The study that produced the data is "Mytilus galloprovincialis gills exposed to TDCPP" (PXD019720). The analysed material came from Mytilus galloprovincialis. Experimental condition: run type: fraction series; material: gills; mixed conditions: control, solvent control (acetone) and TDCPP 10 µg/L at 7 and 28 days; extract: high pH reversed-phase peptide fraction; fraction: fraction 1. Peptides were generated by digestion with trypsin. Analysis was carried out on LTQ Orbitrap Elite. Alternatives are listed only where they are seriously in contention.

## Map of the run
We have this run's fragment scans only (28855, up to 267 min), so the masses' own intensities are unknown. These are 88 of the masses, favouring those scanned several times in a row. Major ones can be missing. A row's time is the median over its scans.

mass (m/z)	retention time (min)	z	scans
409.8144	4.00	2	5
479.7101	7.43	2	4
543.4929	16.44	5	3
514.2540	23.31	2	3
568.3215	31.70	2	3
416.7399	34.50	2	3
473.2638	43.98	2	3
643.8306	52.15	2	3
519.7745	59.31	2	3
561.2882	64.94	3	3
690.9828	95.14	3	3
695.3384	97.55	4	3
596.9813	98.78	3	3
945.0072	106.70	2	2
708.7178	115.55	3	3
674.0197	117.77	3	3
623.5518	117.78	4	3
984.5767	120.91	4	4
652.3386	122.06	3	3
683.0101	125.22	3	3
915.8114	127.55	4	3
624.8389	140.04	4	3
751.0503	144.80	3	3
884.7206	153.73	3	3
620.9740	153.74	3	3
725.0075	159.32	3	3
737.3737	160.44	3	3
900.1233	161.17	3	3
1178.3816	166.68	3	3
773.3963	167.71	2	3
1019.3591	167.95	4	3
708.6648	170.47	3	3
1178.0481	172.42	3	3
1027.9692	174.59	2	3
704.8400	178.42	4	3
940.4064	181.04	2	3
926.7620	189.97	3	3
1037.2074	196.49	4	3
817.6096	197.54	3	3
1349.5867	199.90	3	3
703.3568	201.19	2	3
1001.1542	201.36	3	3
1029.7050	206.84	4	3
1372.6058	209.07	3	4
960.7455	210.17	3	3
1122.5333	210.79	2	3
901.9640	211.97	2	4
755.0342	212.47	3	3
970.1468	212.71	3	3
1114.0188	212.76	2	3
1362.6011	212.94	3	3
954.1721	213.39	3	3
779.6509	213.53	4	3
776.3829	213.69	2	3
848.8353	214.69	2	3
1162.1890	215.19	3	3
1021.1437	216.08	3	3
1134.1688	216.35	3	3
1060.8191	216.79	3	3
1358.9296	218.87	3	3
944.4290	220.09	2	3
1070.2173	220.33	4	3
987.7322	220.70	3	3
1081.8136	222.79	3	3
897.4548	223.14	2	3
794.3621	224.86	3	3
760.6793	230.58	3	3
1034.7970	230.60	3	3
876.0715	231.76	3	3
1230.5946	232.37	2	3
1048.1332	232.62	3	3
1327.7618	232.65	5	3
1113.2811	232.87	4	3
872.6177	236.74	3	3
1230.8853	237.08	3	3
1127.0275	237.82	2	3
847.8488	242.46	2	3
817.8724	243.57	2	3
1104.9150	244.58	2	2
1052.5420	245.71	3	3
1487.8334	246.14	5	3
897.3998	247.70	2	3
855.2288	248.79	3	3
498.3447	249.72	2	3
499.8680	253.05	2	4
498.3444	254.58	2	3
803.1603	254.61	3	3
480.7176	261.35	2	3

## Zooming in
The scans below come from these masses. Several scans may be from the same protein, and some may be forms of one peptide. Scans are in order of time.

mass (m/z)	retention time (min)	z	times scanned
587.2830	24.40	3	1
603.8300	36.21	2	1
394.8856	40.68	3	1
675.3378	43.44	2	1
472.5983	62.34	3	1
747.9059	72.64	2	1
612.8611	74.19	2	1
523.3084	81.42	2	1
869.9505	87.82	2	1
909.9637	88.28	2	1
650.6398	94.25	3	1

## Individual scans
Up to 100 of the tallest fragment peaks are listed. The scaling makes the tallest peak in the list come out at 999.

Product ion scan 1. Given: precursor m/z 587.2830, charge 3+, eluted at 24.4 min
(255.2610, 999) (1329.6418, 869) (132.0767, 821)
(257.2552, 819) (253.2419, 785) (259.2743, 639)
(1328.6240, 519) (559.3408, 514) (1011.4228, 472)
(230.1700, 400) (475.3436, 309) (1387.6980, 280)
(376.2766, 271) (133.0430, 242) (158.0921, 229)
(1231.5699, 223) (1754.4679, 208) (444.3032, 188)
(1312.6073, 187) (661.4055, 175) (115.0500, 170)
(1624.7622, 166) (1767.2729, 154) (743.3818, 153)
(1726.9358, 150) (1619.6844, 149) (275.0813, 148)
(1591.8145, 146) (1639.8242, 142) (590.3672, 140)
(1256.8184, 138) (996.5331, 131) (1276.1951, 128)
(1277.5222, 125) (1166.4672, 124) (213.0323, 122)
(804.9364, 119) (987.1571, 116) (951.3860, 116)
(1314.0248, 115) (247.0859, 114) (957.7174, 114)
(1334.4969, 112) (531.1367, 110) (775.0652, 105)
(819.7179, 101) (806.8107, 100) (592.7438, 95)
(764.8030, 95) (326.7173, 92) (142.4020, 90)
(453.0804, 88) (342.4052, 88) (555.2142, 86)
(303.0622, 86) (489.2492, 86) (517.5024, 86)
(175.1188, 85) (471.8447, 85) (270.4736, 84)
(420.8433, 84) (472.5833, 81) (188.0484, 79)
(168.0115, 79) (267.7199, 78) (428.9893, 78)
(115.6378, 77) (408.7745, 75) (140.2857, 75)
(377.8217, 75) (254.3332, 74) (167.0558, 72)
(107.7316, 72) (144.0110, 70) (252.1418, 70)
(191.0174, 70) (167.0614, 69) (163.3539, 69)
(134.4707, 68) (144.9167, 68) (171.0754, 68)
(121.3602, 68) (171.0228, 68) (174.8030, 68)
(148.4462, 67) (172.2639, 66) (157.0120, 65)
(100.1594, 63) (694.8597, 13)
Peak identities: none made
Top hit: none found

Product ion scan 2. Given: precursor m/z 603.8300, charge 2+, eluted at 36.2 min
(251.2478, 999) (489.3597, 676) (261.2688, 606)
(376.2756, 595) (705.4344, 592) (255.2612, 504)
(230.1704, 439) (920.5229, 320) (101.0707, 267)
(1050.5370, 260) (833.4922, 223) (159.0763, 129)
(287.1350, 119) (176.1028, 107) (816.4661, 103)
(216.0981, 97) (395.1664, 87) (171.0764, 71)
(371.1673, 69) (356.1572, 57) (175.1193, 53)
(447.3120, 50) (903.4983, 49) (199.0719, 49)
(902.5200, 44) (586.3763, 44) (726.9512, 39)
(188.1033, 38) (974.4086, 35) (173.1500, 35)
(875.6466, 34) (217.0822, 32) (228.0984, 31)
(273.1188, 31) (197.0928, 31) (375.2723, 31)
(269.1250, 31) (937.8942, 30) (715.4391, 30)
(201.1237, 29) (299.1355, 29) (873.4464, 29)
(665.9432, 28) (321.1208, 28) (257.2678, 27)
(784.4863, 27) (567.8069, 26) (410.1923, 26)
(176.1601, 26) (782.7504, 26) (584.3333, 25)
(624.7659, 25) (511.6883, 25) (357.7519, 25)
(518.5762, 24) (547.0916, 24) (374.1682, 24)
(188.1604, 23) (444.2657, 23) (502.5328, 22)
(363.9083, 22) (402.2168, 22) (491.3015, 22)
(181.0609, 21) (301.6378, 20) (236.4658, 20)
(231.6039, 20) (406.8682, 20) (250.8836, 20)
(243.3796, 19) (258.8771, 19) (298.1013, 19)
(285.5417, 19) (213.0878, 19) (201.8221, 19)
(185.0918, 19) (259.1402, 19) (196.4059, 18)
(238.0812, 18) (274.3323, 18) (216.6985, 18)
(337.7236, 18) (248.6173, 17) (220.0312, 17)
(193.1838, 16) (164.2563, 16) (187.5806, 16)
Peak identities:
mz,ion
376.2756,y1
489.3597,y2
705.4344,y4
833.4922,y5
920.5229,y6
159.0763,b2
287.1350,b3
374.1682,b4
586.3763,y3-18
816.4661,y5-17
902.5200,y6-18
903.4983,y6-17
269.1250,b3-18
356.1572,b4-18
259.1402,a3
273.1188,internal-GQS
101.0707,imm(Q)
230.1704,cleaved tag
Top hit: TGQSQTDLK[TMT6plex]
Probability correct: 99%

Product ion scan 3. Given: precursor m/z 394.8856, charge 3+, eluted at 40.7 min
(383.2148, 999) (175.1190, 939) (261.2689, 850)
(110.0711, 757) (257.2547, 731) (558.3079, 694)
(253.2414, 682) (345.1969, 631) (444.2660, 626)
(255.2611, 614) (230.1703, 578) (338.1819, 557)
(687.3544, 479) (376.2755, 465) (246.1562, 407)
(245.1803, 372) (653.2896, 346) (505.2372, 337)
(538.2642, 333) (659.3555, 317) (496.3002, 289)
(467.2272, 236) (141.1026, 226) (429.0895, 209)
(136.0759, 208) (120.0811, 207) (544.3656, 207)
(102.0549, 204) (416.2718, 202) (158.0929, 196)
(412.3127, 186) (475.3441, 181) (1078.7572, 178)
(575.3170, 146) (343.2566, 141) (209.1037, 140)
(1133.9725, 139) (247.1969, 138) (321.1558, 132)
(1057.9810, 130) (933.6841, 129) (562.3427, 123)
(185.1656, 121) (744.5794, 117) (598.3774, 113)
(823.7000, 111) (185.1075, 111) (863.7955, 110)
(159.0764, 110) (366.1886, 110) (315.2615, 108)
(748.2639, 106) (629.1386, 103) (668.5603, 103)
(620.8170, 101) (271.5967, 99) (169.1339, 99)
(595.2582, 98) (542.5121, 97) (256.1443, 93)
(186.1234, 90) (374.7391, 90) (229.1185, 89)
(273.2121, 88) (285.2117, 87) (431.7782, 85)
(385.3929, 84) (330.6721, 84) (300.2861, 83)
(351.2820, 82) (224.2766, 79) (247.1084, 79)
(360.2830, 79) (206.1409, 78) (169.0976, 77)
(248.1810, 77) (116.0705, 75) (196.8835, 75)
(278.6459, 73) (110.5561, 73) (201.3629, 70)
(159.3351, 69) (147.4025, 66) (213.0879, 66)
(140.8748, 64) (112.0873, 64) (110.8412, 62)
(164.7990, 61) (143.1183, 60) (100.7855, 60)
Peak identities:
mz,ion
175.1190,y1
246.1562,y2
383.2148,y3
496.3002,y4
345.1969,b1
444.2660,b2
558.3079,b3
687.3544,b4
158.0929,y1-17
366.1886,y3-17
416.2718,a2
659.3555,a4
102.0549,imm(E)
110.0711,imm(H)
112.0873,imm(R-17)
230.1703,cleaved tag
Top hit: [TMT6plex]-DVNEIHAR
Probability correct: 95%

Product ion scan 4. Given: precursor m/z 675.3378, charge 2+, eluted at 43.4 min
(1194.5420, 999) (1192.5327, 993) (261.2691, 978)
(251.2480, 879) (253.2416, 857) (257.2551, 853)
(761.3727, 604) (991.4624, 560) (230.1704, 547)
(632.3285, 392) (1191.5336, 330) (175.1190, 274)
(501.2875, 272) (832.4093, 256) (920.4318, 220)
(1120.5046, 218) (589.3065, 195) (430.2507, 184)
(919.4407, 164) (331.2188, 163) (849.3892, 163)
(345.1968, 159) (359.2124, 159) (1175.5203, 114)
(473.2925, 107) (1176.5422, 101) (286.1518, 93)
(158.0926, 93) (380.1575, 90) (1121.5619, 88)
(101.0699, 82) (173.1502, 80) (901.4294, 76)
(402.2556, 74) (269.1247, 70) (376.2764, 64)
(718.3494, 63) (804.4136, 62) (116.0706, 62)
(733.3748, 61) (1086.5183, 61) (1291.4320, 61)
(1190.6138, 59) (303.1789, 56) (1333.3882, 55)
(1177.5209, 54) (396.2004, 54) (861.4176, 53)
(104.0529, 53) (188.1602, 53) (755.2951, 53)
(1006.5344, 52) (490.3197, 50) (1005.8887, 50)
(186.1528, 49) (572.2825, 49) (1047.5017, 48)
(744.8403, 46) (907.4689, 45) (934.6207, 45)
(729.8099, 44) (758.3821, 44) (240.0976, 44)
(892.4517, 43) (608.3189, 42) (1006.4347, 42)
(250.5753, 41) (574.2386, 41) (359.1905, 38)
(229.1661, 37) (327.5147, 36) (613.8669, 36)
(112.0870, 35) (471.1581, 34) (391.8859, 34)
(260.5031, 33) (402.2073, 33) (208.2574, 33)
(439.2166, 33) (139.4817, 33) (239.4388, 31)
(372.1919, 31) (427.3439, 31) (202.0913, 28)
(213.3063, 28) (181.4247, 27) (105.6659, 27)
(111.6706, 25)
Peak identities:
mz,ion
175.1190,y1
303.1789,y2
589.3065,y5
718.3494,y6
849.3892,y7
920.4318,y8
991.4624,y9
359.2124,b1
430.2507,b2
501.2875,b3
632.3285,b4
761.3727,b5
832.4093,b6
919.4407,b7
1047.5017,b8
158.0926,y1-17
286.1518,y2-17
572.2825,y5-17
901.4294,b7-18
331.2188,a1
402.2556,a2
473.2925,a3
733.3748,a5
804.4136,a6
101.0699,imm(Q)
104.0529,imm(M)
112.0870,imm(R-17)
230.1704,cleaved tag
Top hit: [TMT6plex]-EAAMEASQQR
Probability correct: 99%

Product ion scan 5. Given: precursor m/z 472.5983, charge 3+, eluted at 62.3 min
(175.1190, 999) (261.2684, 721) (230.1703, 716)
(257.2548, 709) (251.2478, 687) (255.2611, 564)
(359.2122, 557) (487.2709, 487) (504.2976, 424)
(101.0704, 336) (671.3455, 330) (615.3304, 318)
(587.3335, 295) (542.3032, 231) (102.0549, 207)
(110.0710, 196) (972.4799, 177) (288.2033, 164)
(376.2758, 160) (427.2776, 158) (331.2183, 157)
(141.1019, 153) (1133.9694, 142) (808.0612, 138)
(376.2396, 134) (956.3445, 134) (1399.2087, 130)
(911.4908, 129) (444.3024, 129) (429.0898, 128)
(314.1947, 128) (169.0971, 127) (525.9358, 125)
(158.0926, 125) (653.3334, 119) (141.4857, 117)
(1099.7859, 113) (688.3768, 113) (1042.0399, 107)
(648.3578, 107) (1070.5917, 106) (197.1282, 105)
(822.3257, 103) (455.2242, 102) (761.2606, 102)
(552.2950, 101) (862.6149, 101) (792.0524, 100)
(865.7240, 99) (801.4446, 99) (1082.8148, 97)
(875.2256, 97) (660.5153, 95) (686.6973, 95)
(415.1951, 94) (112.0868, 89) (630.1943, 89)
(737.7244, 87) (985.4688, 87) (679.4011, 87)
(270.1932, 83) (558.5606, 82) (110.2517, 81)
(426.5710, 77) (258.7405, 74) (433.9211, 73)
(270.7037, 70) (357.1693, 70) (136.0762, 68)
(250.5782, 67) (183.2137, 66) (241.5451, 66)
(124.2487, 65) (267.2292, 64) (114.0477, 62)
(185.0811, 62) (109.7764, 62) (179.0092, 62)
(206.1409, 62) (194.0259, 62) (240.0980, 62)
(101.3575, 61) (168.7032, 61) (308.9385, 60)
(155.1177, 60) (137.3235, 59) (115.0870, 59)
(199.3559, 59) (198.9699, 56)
Peak identities:
mz,ion
175.1190,y1
331.2183,y2
444.3024,y3
688.3768,y5
801.4446,y6
359.2122,b1
487.2709,b2
615.3304,b3
972.4799,b6
158.0926,y1-17
314.1947,y2-17
427.2776,y3-17
542.3032,y4-17
671.3455,y5-17
911.4908,y7-18
587.3335,a3
101.0704,imm(Q)
102.0549,imm(E)
112.0868,imm(R-17)
230.1703,cleaved tag
Top hit: [TMT6plex]-EQQIEDLRR
Probability correct: 99%

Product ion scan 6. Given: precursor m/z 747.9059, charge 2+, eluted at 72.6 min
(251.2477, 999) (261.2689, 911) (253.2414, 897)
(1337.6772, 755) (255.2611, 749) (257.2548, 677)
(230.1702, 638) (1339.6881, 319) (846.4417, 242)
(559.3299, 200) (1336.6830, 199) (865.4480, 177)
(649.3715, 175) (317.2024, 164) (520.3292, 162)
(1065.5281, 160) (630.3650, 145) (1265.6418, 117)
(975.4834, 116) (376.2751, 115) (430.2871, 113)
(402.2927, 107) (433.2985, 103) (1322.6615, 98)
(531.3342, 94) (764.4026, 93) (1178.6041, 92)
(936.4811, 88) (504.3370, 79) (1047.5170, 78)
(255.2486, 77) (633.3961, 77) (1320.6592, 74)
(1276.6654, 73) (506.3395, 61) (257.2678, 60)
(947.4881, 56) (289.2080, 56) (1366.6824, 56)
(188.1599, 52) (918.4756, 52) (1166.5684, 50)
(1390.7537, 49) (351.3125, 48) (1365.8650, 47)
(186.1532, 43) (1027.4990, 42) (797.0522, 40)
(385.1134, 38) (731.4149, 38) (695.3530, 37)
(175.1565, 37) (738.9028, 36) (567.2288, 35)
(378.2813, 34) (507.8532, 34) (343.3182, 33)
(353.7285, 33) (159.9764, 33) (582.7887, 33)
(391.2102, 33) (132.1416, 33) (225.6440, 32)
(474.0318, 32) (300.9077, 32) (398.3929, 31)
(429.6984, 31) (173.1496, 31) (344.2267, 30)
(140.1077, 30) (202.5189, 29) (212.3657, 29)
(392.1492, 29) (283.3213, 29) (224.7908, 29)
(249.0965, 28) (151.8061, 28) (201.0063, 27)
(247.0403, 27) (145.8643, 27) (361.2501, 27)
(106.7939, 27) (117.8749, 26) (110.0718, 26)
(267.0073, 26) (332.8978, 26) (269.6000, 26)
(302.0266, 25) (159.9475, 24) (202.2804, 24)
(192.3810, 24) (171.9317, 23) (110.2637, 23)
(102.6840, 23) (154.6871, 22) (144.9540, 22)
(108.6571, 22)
Peak identities:
mz,ion
376.2751,y1
433.2985,y2
520.3292,y3
649.3715,y4
764.4026,y5
865.4480,y6
936.4811,y7
1065.5281,y8
1178.6041,y9
317.2024,b1
430.2871,b2
559.3299,b3
630.3650,b4
731.4149,b5
846.4417,b6
975.4834,b7
918.4756,y7-18
1047.5170,y8-18
289.2080,a1
402.2927,a2
531.3342,a3
947.4881,a7
738.9028,prec-18(2+)
230.1702,cleaved tag
Top hit: [TMT6plex]-SLEATDESGK[TMT6plex]
Probability correct: 99%

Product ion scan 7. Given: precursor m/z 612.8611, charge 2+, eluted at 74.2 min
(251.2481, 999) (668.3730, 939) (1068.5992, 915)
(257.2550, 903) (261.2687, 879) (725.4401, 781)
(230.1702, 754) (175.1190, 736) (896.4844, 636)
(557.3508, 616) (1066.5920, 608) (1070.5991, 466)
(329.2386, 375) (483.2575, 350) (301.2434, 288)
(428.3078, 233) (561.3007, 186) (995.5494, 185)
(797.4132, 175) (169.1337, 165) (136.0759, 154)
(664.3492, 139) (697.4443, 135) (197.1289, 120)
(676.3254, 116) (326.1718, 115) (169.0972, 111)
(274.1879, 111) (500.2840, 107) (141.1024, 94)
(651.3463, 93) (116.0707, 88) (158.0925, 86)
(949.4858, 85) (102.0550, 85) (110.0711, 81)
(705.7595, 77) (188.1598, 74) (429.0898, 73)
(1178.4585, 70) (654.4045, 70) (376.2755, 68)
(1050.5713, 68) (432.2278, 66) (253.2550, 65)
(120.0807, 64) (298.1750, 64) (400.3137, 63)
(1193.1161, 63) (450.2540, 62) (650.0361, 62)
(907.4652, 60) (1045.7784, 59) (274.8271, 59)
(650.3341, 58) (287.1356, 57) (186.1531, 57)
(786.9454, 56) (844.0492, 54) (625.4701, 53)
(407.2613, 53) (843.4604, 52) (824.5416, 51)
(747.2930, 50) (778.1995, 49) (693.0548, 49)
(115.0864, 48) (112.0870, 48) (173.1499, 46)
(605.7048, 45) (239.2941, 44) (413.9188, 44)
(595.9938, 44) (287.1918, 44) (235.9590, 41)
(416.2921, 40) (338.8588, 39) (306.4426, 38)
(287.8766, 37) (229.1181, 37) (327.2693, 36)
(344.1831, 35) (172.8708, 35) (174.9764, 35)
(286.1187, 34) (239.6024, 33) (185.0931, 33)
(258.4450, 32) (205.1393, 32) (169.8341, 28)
Peak identities:
mz,ion
175.1190,y1
500.2840,y4
668.3730,y6
797.4132,y7
896.4844,y8
329.2386,b1
428.3078,b2
557.3508,b3
654.4045,b4
725.4401,b5
158.0925,y1-17
287.1356,y2-17
483.2575,y4-17
651.3463,y6-17
301.2434,a1
400.3137,a2
697.4443,a5
326.1718,internal-VEP
102.0550,imm(E)
112.0870,imm(R-17)
230.1702,cleaved tag
Top hit: [TMT6plex]-VVEPAPVER
Probability correct: 99%

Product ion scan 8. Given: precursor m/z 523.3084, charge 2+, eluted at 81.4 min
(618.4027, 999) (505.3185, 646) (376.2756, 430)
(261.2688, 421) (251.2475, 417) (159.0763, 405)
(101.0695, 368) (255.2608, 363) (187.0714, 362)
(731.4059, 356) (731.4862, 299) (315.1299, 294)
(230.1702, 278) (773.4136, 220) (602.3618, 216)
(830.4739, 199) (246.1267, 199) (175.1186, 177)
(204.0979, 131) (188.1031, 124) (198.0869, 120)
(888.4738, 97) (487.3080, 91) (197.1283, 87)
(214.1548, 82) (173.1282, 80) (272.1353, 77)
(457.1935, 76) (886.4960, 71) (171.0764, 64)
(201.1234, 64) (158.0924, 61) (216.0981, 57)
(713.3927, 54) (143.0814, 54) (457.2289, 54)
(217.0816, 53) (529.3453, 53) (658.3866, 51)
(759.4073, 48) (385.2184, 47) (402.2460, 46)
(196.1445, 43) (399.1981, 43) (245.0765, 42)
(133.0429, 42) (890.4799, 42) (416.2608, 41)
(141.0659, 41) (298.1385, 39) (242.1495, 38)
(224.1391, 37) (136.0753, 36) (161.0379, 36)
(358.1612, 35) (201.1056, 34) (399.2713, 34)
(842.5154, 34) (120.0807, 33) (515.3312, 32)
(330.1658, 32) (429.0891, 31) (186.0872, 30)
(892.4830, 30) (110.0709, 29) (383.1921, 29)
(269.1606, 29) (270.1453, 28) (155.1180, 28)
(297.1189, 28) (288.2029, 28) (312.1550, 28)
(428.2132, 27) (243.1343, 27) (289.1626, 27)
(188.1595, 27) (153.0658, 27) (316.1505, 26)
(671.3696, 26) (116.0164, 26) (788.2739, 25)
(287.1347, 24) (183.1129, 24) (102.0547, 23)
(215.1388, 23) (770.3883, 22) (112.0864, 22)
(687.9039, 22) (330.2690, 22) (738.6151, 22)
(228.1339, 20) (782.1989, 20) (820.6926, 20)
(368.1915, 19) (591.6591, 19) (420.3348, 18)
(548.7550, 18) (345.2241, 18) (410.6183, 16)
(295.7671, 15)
Peak identities:
mz,ion
376.2756,y1
505.3185,y2
618.4027,y3
731.4862,y4
187.0714,b2
315.1299,b3
428.2132,b4
487.3080,y2-18
842.5154,y5-17
297.1189,b3-18
159.0763,a2
287.1347,a3
101.0695,imm(Q)
102.0547,imm(E)
230.1702,cleaved tag
Top hit: DAQILEK[TMT6plex]
Probability correct: 95%

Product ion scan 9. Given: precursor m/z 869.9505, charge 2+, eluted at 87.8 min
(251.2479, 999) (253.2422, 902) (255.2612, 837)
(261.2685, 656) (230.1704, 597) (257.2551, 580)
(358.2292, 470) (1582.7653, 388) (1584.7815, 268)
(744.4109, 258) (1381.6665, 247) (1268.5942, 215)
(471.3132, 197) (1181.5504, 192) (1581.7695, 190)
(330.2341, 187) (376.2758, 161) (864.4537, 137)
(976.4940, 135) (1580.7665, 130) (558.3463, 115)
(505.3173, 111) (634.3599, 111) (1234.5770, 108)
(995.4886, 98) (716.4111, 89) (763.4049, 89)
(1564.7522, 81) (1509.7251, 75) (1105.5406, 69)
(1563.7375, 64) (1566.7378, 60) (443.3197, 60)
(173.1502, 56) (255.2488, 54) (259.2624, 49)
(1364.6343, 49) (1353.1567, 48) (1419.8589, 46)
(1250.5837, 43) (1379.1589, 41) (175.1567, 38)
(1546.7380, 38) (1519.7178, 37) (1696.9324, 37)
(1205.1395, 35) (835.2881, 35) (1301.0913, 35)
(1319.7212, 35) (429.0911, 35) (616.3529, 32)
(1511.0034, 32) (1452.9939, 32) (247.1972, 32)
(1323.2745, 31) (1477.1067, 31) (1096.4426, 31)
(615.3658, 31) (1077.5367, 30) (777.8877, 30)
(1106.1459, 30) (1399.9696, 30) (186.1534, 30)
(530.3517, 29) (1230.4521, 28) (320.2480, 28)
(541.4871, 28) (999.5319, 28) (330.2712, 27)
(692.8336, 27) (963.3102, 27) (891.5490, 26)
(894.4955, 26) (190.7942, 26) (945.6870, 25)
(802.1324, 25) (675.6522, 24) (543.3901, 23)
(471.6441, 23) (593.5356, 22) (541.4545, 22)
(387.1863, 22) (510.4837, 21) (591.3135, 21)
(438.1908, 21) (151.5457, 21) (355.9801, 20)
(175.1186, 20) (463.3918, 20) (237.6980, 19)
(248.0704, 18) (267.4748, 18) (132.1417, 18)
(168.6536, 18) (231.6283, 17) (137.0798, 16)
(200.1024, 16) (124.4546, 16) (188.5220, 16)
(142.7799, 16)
Peak identities:
mz,ion
376.2758,y1
505.3173,y2
634.3599,y3
763.4049,y4
864.4537,y5
995.4886,y6
1181.5504,y8
1268.5942,y9
1381.6665,y10
358.2292,b1
471.3132,b2
558.3463,b3
615.3658,b4
744.4109,b5
976.4940,b7
1105.5406,b8
1234.5770,b9
616.3529,y3-18
1250.5837,y9-18
1364.6343,y10-17
330.2341,a1
443.3197,a2
530.3517,a3
716.4111,a5
387.1863,internal-ISGE
230.1704,cleaved tag
Top hit: [TMT6plex]-QISGEMTEEEK[TMT6plex]
Probability correct: 99%

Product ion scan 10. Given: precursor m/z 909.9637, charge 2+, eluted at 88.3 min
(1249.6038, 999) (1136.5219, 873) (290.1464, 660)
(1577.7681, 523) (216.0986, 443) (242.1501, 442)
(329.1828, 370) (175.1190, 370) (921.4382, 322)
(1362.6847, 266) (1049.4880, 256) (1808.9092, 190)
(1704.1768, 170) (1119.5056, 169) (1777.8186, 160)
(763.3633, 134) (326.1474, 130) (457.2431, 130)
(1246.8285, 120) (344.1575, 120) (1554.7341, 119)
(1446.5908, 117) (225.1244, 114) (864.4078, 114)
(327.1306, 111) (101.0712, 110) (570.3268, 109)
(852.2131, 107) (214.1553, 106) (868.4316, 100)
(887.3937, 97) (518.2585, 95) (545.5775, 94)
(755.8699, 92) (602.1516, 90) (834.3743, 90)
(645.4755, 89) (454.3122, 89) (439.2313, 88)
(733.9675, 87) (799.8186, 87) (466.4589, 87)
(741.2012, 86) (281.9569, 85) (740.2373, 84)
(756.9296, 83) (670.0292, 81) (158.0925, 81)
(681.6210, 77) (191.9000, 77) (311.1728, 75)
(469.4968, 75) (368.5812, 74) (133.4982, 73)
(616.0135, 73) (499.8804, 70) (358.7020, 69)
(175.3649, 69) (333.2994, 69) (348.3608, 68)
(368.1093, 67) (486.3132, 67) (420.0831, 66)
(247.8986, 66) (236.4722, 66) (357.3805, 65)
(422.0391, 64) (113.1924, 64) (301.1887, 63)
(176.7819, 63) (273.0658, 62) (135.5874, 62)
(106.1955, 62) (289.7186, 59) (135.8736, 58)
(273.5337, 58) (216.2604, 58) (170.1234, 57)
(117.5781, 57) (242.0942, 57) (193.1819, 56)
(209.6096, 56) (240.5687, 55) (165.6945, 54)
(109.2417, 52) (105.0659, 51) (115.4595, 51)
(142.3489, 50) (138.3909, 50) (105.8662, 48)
Peak identities:
mz,ion
175.1190,y1
290.1464,y2
518.2585,y4
763.3633,y7
864.4078,y8
921.4382,y9
1049.4880,y10
1136.5219,y11
1249.6038,y12
1362.6847,y13
1577.7681,y15
242.1501,b2
329.1828,b3
457.2431,b4
570.3268,b5
158.0925,y1-17
1119.5056,y11-17
225.1244,b2-17
311.1728,b3-18
439.2313,b4-18
214.1553,a2
301.1887,a3
216.0986,internal-QS
326.1474,internal-QSQ-18
344.1575,internal-QSQ
101.0712,imm(Q)
Top hit: IQSQILSQGTGSTIDDR
Probability correct: 99%

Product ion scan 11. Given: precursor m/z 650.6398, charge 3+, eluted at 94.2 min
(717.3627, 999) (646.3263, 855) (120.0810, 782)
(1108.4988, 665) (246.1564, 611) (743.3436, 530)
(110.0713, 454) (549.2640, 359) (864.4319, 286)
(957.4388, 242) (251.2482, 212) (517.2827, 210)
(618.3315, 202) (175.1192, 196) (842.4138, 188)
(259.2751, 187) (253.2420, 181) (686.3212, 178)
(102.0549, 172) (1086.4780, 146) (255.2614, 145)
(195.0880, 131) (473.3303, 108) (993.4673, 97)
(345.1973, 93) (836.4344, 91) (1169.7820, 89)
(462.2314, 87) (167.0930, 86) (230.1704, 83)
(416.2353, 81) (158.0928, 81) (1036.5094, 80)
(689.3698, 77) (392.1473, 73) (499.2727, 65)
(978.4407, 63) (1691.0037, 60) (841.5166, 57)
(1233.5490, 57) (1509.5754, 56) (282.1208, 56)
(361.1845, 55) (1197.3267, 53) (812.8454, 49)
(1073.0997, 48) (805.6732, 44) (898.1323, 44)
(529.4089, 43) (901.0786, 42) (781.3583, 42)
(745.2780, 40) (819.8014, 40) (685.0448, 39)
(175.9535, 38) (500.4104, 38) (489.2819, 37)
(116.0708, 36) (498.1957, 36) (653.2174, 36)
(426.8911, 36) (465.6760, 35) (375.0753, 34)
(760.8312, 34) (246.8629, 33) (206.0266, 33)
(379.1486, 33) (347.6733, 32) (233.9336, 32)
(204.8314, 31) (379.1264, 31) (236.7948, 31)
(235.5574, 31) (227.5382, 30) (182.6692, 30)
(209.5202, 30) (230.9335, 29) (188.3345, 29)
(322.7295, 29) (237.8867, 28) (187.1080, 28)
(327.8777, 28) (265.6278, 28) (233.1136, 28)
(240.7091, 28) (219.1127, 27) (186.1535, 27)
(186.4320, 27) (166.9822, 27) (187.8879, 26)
Peak identities:
mz,ion
175.1192,y1
246.1564,y2
361.1845,y3
462.2314,y4
549.2640,y5
686.3212,y6
743.3436,y7
842.4138,y8
957.4388,y9
1086.4780,y10
1233.5490,y11
345.1973,b1
416.2353,b2
517.2827,b3
646.3263,b4
717.3627,b5
864.4319,b6
993.4673,b7
1108.4988,b8
158.0928,y1-17
499.2727,b3-18
618.3315,a4
689.3698,a5
836.4344,a6
167.0930,internal-GH-28
195.0880,internal-GH
219.1127,internal-AF
282.1208,internal-GHS
392.1473,internal-FED
102.0549,imm(E)
110.0713,imm(H)
120.0810,imm(F)
230.1704,cleaved tag
Top hit: [TMT6plex]-DATEAFEDVGHSTDAR
Probability correct: 99%

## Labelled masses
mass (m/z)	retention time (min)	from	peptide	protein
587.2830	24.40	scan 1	no label	-
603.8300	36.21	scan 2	TGQSQTDLK[TMT6plex]	TOM1-like protein 2 (A0A8B6GRI0)
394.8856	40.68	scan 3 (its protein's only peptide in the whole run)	[TMT6plex]-DVNEIHAR	Biogenesis of lysosome-related organelles complex 1 subunit 5 (A0A8B6HB61) (rests on one peptide)
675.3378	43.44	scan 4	[TMT6plex]-EAAMEASQQR	Cilia- and flagella-associated protein 45 (A0A8B6EZW6)
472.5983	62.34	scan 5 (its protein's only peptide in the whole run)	[TMT6plex]-EQQIEDLRR	GTPase IMAP family member 4 (A0A8B6CMB5) (rests on one peptide)
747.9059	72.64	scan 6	[TMT6plex]-SLEATDESGK[TMT6plex]	EF-hand domain-containing protein (A0A8B6G050)
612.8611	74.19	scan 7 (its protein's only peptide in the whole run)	[TMT6plex]-VVEPAPVER	Uncharacterized protein (A0A8B6CUP4) (rests on one peptide)
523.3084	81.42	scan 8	DAQILEK[TMT6plex]	Cilia- and flagella-associated protein 45 (A0A8B6EZW6)
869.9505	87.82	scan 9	[TMT6plex]-QISGEMTEEEK[TMT6plex]	Cilia- and flagella-associated protein 45 (A0A8B6EZW6)
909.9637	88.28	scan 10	IQSQILSQGTGSTIDDR	Alanine--tRNA ligase (A0A8B6C9A5)
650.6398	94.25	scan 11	[TMT6plex]-DATEAFEDVGHSTDAR	Cytochrome b5 (A0A8B6BJ68)

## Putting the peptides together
- Scans 4, 8 and 9: 3 peptides of Cilia- and flagella-associated protein 45 (MGAL_10B036346, A0A8B6EZW6). These scans cover residues 146-155, 218-224 and 226-236 of its 560 residues.